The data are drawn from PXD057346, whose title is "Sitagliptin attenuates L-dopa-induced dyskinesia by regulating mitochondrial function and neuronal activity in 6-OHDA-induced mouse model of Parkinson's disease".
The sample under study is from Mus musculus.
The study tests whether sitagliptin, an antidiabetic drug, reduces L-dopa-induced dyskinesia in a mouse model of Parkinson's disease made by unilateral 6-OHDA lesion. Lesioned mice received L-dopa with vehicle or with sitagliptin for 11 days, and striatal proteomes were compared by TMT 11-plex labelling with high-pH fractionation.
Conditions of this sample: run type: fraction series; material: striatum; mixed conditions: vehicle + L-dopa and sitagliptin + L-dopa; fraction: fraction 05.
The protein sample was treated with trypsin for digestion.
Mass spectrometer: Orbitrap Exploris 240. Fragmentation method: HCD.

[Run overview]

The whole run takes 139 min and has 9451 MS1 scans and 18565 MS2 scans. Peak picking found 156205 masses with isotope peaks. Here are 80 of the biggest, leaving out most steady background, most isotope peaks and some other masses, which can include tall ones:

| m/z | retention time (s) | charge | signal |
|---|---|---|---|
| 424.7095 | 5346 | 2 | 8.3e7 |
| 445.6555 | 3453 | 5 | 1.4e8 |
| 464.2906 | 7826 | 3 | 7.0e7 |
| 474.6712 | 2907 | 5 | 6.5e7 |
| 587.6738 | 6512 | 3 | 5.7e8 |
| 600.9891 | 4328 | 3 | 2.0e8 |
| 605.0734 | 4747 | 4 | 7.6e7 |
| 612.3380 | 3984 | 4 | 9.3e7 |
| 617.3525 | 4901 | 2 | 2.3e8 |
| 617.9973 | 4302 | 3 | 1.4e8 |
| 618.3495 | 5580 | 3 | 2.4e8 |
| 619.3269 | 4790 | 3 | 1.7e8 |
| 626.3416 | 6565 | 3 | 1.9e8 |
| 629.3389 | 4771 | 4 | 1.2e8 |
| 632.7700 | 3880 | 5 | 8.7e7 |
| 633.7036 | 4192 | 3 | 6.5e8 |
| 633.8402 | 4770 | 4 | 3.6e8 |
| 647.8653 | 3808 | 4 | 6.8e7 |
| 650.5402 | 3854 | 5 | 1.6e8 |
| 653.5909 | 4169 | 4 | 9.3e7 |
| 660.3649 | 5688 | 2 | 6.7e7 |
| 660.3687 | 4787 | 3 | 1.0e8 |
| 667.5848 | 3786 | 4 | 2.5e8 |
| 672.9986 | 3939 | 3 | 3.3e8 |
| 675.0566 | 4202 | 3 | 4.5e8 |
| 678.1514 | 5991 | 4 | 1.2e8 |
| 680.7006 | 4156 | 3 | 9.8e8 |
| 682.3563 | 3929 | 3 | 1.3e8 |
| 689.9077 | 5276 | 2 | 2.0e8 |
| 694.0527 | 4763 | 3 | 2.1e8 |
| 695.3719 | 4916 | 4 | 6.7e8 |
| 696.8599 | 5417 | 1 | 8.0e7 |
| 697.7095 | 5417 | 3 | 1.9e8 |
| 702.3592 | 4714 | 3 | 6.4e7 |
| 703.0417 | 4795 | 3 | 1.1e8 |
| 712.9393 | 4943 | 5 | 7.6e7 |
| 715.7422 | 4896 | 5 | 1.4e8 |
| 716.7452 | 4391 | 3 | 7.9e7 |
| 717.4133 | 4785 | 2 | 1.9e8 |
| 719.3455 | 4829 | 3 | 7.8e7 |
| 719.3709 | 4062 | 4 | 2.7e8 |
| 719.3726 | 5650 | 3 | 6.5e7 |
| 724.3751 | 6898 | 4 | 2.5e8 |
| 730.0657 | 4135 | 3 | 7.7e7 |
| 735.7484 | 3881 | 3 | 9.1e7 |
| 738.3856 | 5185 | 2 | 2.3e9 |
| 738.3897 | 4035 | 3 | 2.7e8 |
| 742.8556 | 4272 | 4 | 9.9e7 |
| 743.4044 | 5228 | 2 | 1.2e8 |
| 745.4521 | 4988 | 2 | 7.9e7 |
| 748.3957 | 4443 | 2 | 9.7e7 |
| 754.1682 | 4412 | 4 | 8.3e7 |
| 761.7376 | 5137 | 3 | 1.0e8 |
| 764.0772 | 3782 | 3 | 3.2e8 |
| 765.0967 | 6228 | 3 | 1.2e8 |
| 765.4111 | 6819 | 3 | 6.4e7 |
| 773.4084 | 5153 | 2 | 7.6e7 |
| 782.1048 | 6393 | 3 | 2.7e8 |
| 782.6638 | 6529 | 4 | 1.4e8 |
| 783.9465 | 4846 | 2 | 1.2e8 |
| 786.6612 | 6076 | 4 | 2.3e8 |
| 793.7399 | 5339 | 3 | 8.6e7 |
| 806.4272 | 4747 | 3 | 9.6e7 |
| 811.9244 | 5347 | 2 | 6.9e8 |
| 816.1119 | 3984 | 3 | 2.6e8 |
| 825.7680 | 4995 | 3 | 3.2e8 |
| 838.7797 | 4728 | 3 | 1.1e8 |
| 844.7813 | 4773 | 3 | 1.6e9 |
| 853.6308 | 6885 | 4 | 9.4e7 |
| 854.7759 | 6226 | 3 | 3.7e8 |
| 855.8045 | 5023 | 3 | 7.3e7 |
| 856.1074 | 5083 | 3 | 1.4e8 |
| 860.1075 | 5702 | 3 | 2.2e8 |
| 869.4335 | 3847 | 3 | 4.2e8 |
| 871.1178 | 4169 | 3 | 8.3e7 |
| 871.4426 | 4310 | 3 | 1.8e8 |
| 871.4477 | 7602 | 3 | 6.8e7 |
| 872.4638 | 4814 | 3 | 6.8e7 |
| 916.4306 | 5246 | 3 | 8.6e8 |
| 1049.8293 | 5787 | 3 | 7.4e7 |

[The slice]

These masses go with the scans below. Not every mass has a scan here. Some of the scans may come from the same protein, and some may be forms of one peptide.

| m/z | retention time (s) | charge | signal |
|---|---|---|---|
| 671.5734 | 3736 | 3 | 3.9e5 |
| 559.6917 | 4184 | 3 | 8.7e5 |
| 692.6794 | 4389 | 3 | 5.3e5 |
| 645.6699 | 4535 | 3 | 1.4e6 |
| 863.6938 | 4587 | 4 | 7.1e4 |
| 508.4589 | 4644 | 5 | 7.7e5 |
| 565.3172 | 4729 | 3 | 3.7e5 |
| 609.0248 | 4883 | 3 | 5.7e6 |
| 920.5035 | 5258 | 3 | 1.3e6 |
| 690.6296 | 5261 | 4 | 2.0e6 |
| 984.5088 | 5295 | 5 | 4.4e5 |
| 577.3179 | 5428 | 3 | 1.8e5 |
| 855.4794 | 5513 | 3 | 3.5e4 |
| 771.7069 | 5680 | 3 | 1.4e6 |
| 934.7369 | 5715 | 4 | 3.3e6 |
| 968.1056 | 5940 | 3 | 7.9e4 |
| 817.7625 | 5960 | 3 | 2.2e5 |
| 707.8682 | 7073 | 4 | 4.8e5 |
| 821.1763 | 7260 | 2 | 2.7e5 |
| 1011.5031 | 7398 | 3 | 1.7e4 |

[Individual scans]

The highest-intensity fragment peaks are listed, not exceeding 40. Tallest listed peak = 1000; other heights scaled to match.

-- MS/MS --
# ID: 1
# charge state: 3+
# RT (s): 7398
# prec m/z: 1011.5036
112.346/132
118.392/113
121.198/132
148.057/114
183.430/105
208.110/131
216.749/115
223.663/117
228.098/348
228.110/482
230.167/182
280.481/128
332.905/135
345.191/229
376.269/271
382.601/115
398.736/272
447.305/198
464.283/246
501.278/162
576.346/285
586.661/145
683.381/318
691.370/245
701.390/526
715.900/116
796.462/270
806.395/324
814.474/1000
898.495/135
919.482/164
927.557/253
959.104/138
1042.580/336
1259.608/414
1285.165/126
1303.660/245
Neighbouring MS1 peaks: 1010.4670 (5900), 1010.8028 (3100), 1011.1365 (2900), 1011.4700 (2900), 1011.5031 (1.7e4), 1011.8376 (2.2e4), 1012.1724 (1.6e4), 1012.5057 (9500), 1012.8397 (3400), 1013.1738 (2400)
What each peak is: no ion series assigned
Ranking: unidentified

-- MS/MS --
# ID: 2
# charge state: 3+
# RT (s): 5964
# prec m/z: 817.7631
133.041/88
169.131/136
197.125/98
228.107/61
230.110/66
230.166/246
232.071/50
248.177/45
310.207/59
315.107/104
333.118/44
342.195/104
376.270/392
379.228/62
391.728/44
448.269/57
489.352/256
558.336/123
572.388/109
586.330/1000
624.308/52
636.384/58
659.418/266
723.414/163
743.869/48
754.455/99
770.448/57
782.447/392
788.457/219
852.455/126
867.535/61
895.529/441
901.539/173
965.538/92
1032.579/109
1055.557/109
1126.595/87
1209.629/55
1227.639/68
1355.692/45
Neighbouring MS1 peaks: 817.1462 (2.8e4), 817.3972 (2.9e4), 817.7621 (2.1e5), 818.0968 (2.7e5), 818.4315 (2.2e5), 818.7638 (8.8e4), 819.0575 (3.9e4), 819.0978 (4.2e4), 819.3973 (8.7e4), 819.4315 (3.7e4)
What each peak is:
ion	m/z
y1 +K(+229.16)	376.270
y2 +I	489.352
y3 +M(+15.99)	636.384
y4 +S	723.414
y5 +E	852.455
y6 +L	965.538
b3 +(+229.16)-AGK(+100.02)	586.330
b4^2 +P	342.195
b5 +V	782.447
b5^2	391.728
b6 +I	895.529
b6^2	448.269
b7 +C(+57.02)	1055.557
b8 +A	1126.595
b9 +T	1227.639
b10 +Q	1355.692
b11^2 +M	743.869
y3-CH4SO	572.388
y4-CH4SO	659.418
y5-CH4SO	788.457
y6-CH4SO	901.539
y7-CH4SO	1032.579
b9-H2O	1209.629
a3	558.336
a5	754.455
a6	867.535
int(PV-CO)	169.131
int(PV)	197.125
int(TQ)	230.110
int(C(+57.02)A)	232.071
int(PVI)	310.207
int(C(+57.02)AT-H2O)	315.107
int(C(+57.02)AT)	333.118
imm(C(cam))	133.041
whole tag	230.166
Ranking:
* (+229.16)-AGK(+100.02)PVIC(+57.02)ATQMLESM(+15.99)IK(+229.16), 0.90
Source protein: Pyruvate kinase PKM (Pkm, P52480)

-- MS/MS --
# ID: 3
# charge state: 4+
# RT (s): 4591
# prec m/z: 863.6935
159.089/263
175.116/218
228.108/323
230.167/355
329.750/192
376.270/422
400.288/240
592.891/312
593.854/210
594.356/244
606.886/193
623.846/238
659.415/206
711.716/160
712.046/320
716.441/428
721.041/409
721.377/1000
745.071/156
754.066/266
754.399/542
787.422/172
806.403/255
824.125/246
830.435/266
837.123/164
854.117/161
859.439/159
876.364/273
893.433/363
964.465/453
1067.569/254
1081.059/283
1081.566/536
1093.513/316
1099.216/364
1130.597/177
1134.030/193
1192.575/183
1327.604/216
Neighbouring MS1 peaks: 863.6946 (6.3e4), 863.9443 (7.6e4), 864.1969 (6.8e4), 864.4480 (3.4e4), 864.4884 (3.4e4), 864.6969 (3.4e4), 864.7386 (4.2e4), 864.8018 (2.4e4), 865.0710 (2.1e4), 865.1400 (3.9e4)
What each peak is:
ion	m/z
y1 +R	175.116
y7	806.403
y8 +S	893.433
y9 +A	964.465
y10 +E	1093.513
y11 +V	1192.575
b3^2 +(+229.16)-K(+229.16)VL	400.288
b7^2	593.854
b16^2	1081.059
b16^3	721.041
b17^2 +V	1130.597
b17^3	754.066
precursor-NH3^4	859.439
imm(W)	159.089
whole tag	230.167
b7^2 iso1	594.356
b16^3 iso1	721.377
b17^3 iso1	754.399
b16^2 iso1	1081.566
Ranking:
* (+229.16)-K(+229.16)VLSGQDTEDRSGLSEVVEASSLSWGTR, 0.90
Source protein: Vesicle transport protein SFT2B (Sft2d2, Q8VD57)

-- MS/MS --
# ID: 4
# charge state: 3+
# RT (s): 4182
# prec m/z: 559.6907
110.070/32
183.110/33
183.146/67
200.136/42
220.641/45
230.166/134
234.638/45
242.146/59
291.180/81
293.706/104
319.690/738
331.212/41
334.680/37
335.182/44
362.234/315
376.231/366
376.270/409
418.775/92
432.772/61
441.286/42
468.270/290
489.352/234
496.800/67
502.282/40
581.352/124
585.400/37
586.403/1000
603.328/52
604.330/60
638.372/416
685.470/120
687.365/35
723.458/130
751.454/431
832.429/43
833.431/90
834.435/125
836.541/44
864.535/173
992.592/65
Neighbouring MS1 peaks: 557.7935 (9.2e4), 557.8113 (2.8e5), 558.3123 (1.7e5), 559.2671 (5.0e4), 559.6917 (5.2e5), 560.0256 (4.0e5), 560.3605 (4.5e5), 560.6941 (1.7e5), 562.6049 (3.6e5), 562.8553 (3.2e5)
What each peak is:
ion	m/z
y1 +K(+229.16)	376.270
y2 +L	489.352
y3 +P	586.403
y3^2	293.706
y4 +V	685.470
b1 +(+229.16)-T	331.212
b2 +H	468.270
b2^2	234.638
b3 +L	581.352
b3^2	291.180
b4 +G	638.372
b4^2	319.690
b5 +L	751.454
b5^2	376.231
b6 +I	864.535
b6^2	432.772
b7 +Q	992.592
b7^2	496.800
a5	723.458
a6	836.541
int(IQ)	242.146
imm(H)	110.070
whole tag	230.166
Ranking:
* (+229.16)-THLGLIQVPLK(+229.16), 0.99
Source protein: TBC1 domain family, member 19 (Tbc1d19, Q8VDV7)

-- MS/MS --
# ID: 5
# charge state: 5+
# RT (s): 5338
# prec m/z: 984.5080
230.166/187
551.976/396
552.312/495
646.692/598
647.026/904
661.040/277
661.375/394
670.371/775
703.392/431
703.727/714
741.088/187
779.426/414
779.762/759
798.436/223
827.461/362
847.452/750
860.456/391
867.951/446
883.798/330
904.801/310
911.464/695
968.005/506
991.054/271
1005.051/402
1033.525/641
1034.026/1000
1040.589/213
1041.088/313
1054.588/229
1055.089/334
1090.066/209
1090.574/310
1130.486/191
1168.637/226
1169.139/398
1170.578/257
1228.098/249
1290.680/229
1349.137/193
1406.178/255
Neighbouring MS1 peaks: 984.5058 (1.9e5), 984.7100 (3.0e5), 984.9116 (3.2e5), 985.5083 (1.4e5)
What each peak is:
ion	m/z
y7	847.452
y14^2	867.951
y15^2 +S	911.464
y16^2 +L	968.005
y17^2 +M	1033.525
y18^2 +I	1090.066
y23^2	1349.137
b11^2	827.461
b11^3	551.976
b14^3 +VAN	646.692
b15^2 +A	1005.051
b15^3	670.371
b16^2 +V	1054.588
b16^3	703.392
b17^3 +L	741.088
b18^2 +D	1168.637
b18^3	779.426
b19^3 +G	798.436
b21^3 +AD	860.456
whole tag	230.166
b11^3 iso1	552.312
b14^3 iso1	647.026
b16^3 iso1	703.727
b18^3 iso1	779.762
y17^2 iso1	1034.026
b16^2 iso1	1055.089
y18^2 iso1	1090.574
b18^2 iso1	1169.139
Ranking:
* (+229.16)-K(+229.16)PRPTRAEGSDVANAVLDGADC(+57.02)IMLSGETAK(+229.16)GDYPLEAVR via the M+1 peak, 0.90
Source protein: Pyruvate kinase PKM (Pkm, P52480)

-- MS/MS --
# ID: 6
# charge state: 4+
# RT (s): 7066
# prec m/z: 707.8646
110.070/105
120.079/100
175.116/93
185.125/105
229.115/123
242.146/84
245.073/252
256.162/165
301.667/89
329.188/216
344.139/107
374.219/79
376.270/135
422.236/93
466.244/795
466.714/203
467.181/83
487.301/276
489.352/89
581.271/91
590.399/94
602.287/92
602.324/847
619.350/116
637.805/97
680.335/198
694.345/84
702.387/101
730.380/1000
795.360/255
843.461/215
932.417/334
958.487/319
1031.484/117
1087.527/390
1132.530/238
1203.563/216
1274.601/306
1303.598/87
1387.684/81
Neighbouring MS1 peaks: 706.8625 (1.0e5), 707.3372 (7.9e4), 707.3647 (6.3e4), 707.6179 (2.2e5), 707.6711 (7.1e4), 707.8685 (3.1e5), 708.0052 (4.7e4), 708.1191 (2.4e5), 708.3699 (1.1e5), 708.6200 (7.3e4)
What each peak is:
ion	m/z
y1 +R	175.116
y3 +PG	329.188
y4 +H	466.244
y5 +D	581.271
y6 +V	680.335
y7 +D	795.360
y8 +H	932.417
y8^2	466.714
y9 +V	1031.484
y10 +T	1132.530
y11 +A	1203.563
y11^2	602.287
y12 +A	1274.601
y12^2	637.805
y13 +I	1387.684
y13^2	694.345
b2 +(+229.16)-GS	374.219
b3 +L	487.301
b4 +D	602.324
b5 +Q	730.380
b6 +L	843.461
b7 +D	958.487
b8 +E	1087.527
a5	702.387
int(AL)	185.125
int(LD)	229.115
int(QL)	242.146
int(DE)	245.073
int(AAL)	256.162
int(DEV)	344.139
int(HDVD)	467.181
imm(H)	110.070
Ranking:
* (+229.16)-GSLDQLDEVAALIAATVHDVDHPGR, 0.99
Source protein: High affinity cAMP-specific and IBMX-insensitive 3',5'-cyclic phosphodiesterase 8B (Pde8b, E9Q4S1)

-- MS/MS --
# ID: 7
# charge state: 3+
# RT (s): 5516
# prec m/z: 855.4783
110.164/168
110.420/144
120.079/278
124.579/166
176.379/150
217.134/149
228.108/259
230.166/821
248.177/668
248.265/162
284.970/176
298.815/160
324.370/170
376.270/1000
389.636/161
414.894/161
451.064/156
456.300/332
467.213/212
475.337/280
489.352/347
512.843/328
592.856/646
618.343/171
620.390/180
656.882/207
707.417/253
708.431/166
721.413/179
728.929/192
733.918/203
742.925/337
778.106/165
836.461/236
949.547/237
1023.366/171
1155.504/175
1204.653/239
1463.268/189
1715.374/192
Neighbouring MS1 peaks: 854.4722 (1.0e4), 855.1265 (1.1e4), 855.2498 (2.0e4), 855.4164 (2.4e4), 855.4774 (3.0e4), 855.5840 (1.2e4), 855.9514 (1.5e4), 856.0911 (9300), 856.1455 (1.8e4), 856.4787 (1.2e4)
What each peak is:
ion	m/z
y1 +K(+229.16)	376.270
y2 +I	489.352
y3 +M	620.390
y4 +S	707.417
y5 +E	836.461
y6 +L	949.547
b5^2	456.300
b6^2 +I	512.843
b7^2 +C(+57.02)	592.856
b10^2 +ATQ	742.925
b10-H2O^2	733.918
whole tag	230.166
Ranking:
* (+229.16)-AGK(+229.16)PVIC(+57.02)ATQMLESMIK(+229.16), 0.99
Source protein: Pyruvate kinase PKM (Pkm, P52480)

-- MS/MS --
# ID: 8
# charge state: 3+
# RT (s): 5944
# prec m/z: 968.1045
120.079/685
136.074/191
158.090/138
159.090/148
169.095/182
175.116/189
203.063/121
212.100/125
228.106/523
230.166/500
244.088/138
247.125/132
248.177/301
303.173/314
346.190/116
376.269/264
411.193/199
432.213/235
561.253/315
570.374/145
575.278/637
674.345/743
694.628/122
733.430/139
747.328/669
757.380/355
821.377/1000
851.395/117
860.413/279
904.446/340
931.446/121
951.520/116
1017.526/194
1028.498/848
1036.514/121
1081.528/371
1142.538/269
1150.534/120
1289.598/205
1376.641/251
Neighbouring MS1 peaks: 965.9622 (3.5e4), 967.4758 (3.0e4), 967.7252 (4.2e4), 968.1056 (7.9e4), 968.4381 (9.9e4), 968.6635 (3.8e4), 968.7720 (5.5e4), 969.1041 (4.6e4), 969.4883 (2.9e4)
What each peak is:
ion	m/z
y1 +R	175.116
y2 +Q	303.173
y3 +E	432.213
y4 +E	561.253
y5 +W	747.328
y6 +L	860.413
y7 +A	931.446
y8 +P	1028.498
y9 +N	1142.538
y10 +F	1289.598
y11 +S	1376.641
b3 +(+229.16)-TED	575.278
b4 +V	674.345
b5 +M(+15.99)	821.377
b7 +FI	1081.528
y1-NH3	158.090
b5-CH4SO	757.380
b6-CH4SO	904.446
b7-CH4SO	1017.526
int(PA)	169.095
int(SD)	203.063
int(NP)	212.100
int(NE)	244.088
imm(F)	120.079
imm(W)	159.090
whole tag	230.166
Ranking:
* (+229.16)-TEDVM(+15.99)FISDNESFNPALWEEQR, 0.99
Source protein: Erbin (Erbin, Q80TH2)

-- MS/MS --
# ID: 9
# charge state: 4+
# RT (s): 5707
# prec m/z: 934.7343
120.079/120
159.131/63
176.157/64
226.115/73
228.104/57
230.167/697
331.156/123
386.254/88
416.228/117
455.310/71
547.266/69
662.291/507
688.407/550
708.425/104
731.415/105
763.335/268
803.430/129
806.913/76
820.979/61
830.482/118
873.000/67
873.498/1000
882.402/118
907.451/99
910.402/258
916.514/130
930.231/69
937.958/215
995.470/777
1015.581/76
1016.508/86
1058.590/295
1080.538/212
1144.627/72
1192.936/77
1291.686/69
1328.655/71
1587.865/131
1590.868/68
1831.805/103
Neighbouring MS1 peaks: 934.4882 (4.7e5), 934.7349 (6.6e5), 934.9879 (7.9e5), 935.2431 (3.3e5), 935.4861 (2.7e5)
What each peak is:
ion	m/z
y3 +PQS	331.156
y4 +K(+229.16)	688.407
y5 +D	803.430
y6 +I	916.514
y7 +V	1015.581
y8 +E	1144.627
y9 +F	1291.686
y11^2 +PK(+229.16)	873.498
b2 +(+229.16)-GE	416.228
b3 +M	547.266
b4 +D	662.291
b5 +T	763.335
b6 +F	910.402
b10^2	806.913
b12^2 +FD	937.958
b13^2 +D	995.470
b17^3	907.451
b20^3 +VID	1016.508
a6	882.402
precursor-NH3^4	930.231
int(PQ)	226.115
int(PK(+229.16))	455.310
int(PK(+229.16)FE)	731.415
int(PK(+229.16)FEV)	830.482
imm(F)	120.079
whole tag	230.167
Ranking:
* (+229.16)-GEMDTFPTFK(+229.16)FDDPK(+229.16)FEVIDK(+229.16)PQS via the M+1 peak, 0.99
Source protein: ATP synthase peripheral stalk subunit F6, mitochondrial (Atp5pf, P97450)

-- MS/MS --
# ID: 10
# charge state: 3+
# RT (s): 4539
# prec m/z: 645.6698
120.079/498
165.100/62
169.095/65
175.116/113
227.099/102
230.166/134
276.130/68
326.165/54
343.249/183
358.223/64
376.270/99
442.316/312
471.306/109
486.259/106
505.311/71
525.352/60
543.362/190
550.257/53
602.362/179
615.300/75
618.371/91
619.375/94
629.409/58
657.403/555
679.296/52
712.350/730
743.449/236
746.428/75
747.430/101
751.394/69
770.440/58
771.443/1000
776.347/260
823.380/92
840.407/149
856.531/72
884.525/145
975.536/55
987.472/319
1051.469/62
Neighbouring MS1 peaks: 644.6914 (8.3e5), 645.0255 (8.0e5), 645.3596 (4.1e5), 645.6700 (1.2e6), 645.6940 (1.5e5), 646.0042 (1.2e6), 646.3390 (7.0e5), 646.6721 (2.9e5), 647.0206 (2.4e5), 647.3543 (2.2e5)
What each peak is:
ion	m/z
y1 +R	175.116
y4 +VM(+15.99)E	550.257
y5 +E	679.296
y6 +P	776.347
y8 +FQ	1051.469
b1 +(+229.16)-L	343.249
b2 +V	442.316
b3 +T	543.362
b4 +N	657.403
b5 +N	771.443
b6 +I	884.525
y4-CH4SO	486.259
y5-CH4SO	615.300
y6-CH4SO	712.350
y7-CH4SO	840.407
y8-CH4SO	987.472
b3-H2O	525.352
a4	629.409
a5	743.449
a6	856.531
int(PE)	227.099
int(FQ)	276.130
int(PEV)	326.165
imm(F)	120.079
whole tag	230.166
Ranking:
* (+229.16)-LVTNNIFQPEVM(+15.99)ER, 0.99
Source protein: Erbin (Erbin, Q80TH2)

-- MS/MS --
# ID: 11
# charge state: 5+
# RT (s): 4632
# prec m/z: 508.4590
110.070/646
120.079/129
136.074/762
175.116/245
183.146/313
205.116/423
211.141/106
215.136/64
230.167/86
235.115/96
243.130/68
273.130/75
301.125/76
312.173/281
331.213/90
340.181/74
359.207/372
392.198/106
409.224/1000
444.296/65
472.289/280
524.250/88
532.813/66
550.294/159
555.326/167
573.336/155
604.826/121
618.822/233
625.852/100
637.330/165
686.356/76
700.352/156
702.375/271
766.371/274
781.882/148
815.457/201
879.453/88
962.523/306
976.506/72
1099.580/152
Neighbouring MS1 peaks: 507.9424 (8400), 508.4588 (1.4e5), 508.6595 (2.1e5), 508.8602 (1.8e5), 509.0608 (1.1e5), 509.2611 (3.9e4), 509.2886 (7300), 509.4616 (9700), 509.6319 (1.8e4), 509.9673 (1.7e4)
What each peak is:
ion	m/z
y1 +R	175.116
y2 +H	312.173
y3 +P	409.224
y3^2	205.116
y4 +D	524.250
y5 +I	637.330
y6 +E	766.371
y7 +I	879.453
y8 +P	976.506
b1 +(+229.16)-E	359.207
b2 +L	472.289
b3 +T	573.336
b4 +E	702.375
b5 +L	815.457
b6 +F	962.523
b7 +H	1099.580
b7^2	550.294
b8^2 +H	618.822
b9^2 +Y	700.352
b10^2 +Y	781.882
y3-NH3	392.198
b3-H2O	555.326
a1	331.213
a2	444.296
int(PI-CO)	183.146
int(PI)	211.141
int(LT)	215.136
int(PH)	235.115
int(EL)	243.130
int(HY-CO)	273.130
int(HY)	301.125
int(PIE)	340.181
imm(H)	110.070
imm(F)	120.079
imm(Y)	136.074
whole tag	230.167
Ranking:
* (+229.16)-ELTELFHHYYPIEIDPHR, 0.99
Source protein: 7-methylguanosine phosphate-specific 5'-nucleotidase (Nt5c3b, Q3UFY7)

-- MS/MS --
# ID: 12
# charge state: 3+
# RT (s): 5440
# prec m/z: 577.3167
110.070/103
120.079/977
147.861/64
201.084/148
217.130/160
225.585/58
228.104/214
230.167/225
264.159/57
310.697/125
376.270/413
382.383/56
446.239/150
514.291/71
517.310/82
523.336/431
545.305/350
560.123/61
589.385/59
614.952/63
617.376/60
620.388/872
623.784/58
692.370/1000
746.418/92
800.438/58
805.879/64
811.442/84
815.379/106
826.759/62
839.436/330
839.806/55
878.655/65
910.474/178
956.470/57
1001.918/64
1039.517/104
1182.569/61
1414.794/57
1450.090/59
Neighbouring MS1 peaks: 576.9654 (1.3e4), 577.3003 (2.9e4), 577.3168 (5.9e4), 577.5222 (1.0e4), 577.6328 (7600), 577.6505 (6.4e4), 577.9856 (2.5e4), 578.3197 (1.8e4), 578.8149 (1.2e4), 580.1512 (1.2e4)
What each peak is:
ion	m/z
y1 +K(+229.16)	376.270
y2 +F	523.336
y3 +P	620.388
y3^2	310.697
b2 +(+229.16)-ES	446.239
b3 +V	545.305
b4 +F	692.370
b5 +F	839.436
b6 +A	910.474
b7 +E	1039.517
a3	517.310
a5	811.442
int(AE)	201.084
imm(F)	120.079
whole tag	230.167
Ranking:
* (+229.16)-ESVFFAEAPFK(+229.16), 0.99
Source protein: Ankycorbin (Rai14, Q9EP71)

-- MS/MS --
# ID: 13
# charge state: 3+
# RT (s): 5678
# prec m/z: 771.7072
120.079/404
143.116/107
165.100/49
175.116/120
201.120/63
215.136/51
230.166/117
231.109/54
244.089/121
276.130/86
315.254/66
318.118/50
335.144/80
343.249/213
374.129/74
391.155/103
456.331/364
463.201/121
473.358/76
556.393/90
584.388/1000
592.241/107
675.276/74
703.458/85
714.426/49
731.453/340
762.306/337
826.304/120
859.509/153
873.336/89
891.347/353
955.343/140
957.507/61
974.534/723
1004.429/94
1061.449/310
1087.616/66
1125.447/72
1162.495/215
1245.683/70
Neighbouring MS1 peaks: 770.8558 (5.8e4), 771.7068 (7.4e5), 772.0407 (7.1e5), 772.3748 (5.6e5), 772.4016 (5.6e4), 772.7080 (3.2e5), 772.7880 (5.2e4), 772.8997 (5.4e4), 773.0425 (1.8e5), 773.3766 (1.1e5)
What each peak is:
ion	m/z
y1 +R	175.116
y2 +C(+57.02)	335.144
y3 +Q	463.201
y4 +E	592.241
y6 +SM(+15.99)	826.304
y7 +E	955.343
y9 +GI	1125.447
b1 +(+229.16)-L	343.249
b2 +L	456.331
b3 +Q	584.388
b4 +F	731.453
b5 +Q	859.509
b6 +D	974.534
b7 +L	1087.616
b9 +TG	1245.683
y2-NH3	318.118
y5-CH4SO	675.276
y6-CH4SO	762.306
y7-CH4SO	891.347
y8-CH4SO	1004.429
y9-CH4SO	1061.449
y10-CH4SO	1162.495
b4-NH3	714.426
b6-NH3	957.507
a1	315.254
a3	556.393
a4	703.458
int(LT)	215.136
int(QD)	244.089
int(QF)	276.130
int(FQD)	391.155
imm(F)	120.079
whole tag	230.166
Ranking:
* (+229.16)-LLQFQDLTGIESM(+15.99)EQC(+57.02)R, 0.99
Source protein: FAS-associated factor 2 (Faf2, Q3TDN2)

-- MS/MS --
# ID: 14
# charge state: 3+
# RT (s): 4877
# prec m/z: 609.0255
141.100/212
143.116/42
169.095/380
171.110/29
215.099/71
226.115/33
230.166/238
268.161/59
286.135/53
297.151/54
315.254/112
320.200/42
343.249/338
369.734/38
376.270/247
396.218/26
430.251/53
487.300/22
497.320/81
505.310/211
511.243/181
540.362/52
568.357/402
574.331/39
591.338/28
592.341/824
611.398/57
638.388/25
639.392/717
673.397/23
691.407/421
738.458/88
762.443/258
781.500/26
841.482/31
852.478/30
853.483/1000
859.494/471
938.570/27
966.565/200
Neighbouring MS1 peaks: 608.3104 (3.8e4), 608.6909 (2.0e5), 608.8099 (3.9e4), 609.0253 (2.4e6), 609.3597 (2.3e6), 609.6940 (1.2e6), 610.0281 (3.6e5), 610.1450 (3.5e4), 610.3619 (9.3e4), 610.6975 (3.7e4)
What each peak is:
ion	m/z
y1 +K(+229.16)	376.270
y2 +E	505.310
y3 +S	592.341
y4 +V	691.407
y5 +A	762.443
y6 +P	859.494
y6^2	430.251
b1 +(+229.16)-L	343.249
b3 +PG	497.320
b4 +A	568.357
b5 +A	639.392
b6 +V	738.458
b7 +D	853.483
b8 +L	966.565
y2-H2O	487.300
y3-H2O	574.331
y4-H2O	673.397
y6-H2O	841.482
a1	315.254
a4	540.362
a5	611.398
a8	938.570
int(PA-CO)	141.100
int(AV-CO)	143.116
int(PA)	169.095
int(AV)	171.110
int(VD)	215.099
int(PGA)	226.115
int(PAV)	268.161
int(AVD)	286.135
int(PGAA)	297.151
int(PGAAV)	396.218
int(PGAAVD)	511.243
whole tag	230.166
Ranking:
* (+229.16)-LPGAAVDLPAVSEK(+229.16), 0.99
Source protein: Pyruvate kinase PKM (Pkm, P52480)

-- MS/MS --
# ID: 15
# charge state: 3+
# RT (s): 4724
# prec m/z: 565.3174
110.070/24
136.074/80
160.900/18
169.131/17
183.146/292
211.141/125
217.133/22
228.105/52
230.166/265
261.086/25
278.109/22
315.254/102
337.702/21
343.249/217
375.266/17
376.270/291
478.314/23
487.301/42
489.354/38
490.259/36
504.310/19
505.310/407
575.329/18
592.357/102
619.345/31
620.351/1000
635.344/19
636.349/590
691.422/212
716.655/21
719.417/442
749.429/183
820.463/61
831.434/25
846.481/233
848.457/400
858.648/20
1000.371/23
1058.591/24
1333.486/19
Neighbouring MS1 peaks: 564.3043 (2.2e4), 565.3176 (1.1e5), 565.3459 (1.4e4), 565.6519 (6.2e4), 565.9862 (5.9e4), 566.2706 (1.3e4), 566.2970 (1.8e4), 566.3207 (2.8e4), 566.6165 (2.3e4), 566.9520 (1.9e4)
What each peak is:
ion	m/z
y1 +K(+229.16)	376.270
y2 +E	505.310
y3 +M	636.349
y4 +L	749.429
y5 +P	846.481
b1 +(+229.16)-I	343.249
b3 +YN	620.351
b4 +V	719.417
b5 +E	848.457
b7 +PL	1058.591
y2-H2O	487.301
b5-NH3	831.434
a1	315.254
a2	478.314
a3	592.357
a4	691.422
a5	820.463
int(PL-CO)	183.146
int(PL)	211.141
int(ME)	261.086
int(YN)	278.109
imm(Y)	136.074
whole tag	230.166
Ranking:
* (+229.16)-IYNVEPLMEK(+229.16), 0.99
Source protein: WD repeat domain phosphoinositide-interacting protein 4 (Wdr45, Q91VM3)

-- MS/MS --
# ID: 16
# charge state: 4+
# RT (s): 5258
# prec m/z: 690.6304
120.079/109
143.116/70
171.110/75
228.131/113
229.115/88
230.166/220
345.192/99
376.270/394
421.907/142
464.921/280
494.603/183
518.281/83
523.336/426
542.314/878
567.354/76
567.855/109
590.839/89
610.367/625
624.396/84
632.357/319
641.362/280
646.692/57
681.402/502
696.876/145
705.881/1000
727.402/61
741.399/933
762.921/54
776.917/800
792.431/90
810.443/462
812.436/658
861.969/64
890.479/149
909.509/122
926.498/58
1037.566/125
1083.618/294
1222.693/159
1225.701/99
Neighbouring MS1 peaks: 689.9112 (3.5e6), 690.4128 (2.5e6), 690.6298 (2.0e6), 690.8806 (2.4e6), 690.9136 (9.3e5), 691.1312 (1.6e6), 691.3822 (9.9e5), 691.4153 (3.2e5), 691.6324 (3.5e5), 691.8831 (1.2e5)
What each peak is:
ion	m/z
y1 +K(+229.16)	376.270
y2 +F	523.336
y3 +S	610.367
y4 +A	681.402
y5 +E	810.443
y6 +V	909.509
y8 +GA	1037.566
b8	1083.618
b8^2	542.314
b9^2 +P	590.839
b10^2 +T	641.362
b11^2 +E	705.881
b12^2 +A	741.399
b13^2 +A	776.917
b14^2 +A	812.436
b15^2 +V	861.969
b16^2 +G	890.479
y5-H2O	792.431
b10-H2O^2	632.357
b11-H2O^2	696.876
int(AV-CO)	143.116
int(AV)	171.110
int(AVG)	228.131
int(VE)	229.115
imm(F)	120.079
whole tag	230.166
Ranking:
* (+229.16)-RLAPITSDPTEAAAVGAVEASFK(+229.16), 0.99
Source protein: Pyruvate kinase PKM (Pkm, P52480)

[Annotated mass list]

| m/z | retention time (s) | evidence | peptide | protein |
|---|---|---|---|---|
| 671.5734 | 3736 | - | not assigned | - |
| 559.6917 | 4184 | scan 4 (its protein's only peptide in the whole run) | (+229.16)-THLGLIQVPLK(+229.16) | Tbc1d19 (rests on one peptide) |
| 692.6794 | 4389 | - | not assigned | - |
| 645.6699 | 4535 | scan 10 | (+229.16)-LVTNNIFQPEVM(+15.99)ER | Erbin |
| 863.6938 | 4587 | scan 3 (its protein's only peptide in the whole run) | (+229.16)-K(+229.16)VLSGQDTEDRSGLSEVVEASSLSWGTR | Sft2d2 (rests on one peptide) |
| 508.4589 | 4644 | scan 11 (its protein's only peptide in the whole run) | (+229.16)-ELTELFHHYYPIEIDPHR | Nt5c3b (rests on one peptide) |
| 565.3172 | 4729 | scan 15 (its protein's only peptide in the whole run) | (+229.16)-IYNVEPLMEK(+229.16) | Wdr45 (rests on one peptide) |
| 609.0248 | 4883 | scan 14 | (+229.16)-LPGAAVDLPAVSEK(+229.16) | Pkm |
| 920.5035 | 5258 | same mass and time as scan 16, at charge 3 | (+229.16)-RLAPITSDPTEAAAVGAVEASFK(+229.16) | Pkm |
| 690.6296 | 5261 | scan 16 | (+229.16)-RLAPITSDPTEAAAVGAVEASFK(+229.16) | Pkm |
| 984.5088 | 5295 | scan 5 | (+229.16)-K(+229.16)PRPTRAEGSDVANAVLDGADC(+57.02)IMLSGETAK(+229.16)GDYPLEAVR via the M+1 peak | Pkm |
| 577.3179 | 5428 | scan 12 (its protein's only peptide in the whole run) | (+229.16)-ESVFFAEAPFK(+229.16) | Rai14 (rests on one peptide) |
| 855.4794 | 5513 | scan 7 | (+229.16)-AGK(+229.16)PVIC(+57.02)ATQMLESMIK(+229.16) | Pkm |
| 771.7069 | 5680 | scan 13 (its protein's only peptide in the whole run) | (+229.16)-LLQFQDLTGIESM(+15.99)EQC(+57.02)R | Faf2 (rests on one peptide) |
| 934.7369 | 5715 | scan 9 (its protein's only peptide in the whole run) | (+229.16)-GEMDTFPTFK(+229.16)FDDPK(+229.16)FEVIDK(+229.16)PQS via the M+1 peak | Atp5pf (rests on one peptide) |
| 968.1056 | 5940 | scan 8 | (+229.16)-TEDVM(+15.99)FISDNESFNPALWEEQR | Erbin |
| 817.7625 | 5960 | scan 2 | (+229.16)-AGK(+100.02)PVIC(+57.02)ATQMLESM(+15.99)IK(+229.16) | Pkm |
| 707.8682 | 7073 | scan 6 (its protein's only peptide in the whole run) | (+229.16)-GSLDQLDEVAALIAATVHDVDHPGR | Pde8b (rests on one peptide) |
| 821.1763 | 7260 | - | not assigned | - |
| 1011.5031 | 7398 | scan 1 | not assigned | - |

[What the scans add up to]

- Scans 2, 5, 7, 14 and 16: 4 peptides of Pyruvate kinase PKM (Pkm, P52480). These scans cover residues 211-224, 320-376 and 400-422 of its 531 residues.
- Scans 8 and 10: 2 peptides of Erbin (Erbin, Q80TH2). These scans cover residues 433-454 and 767-780 of its 1402 residues.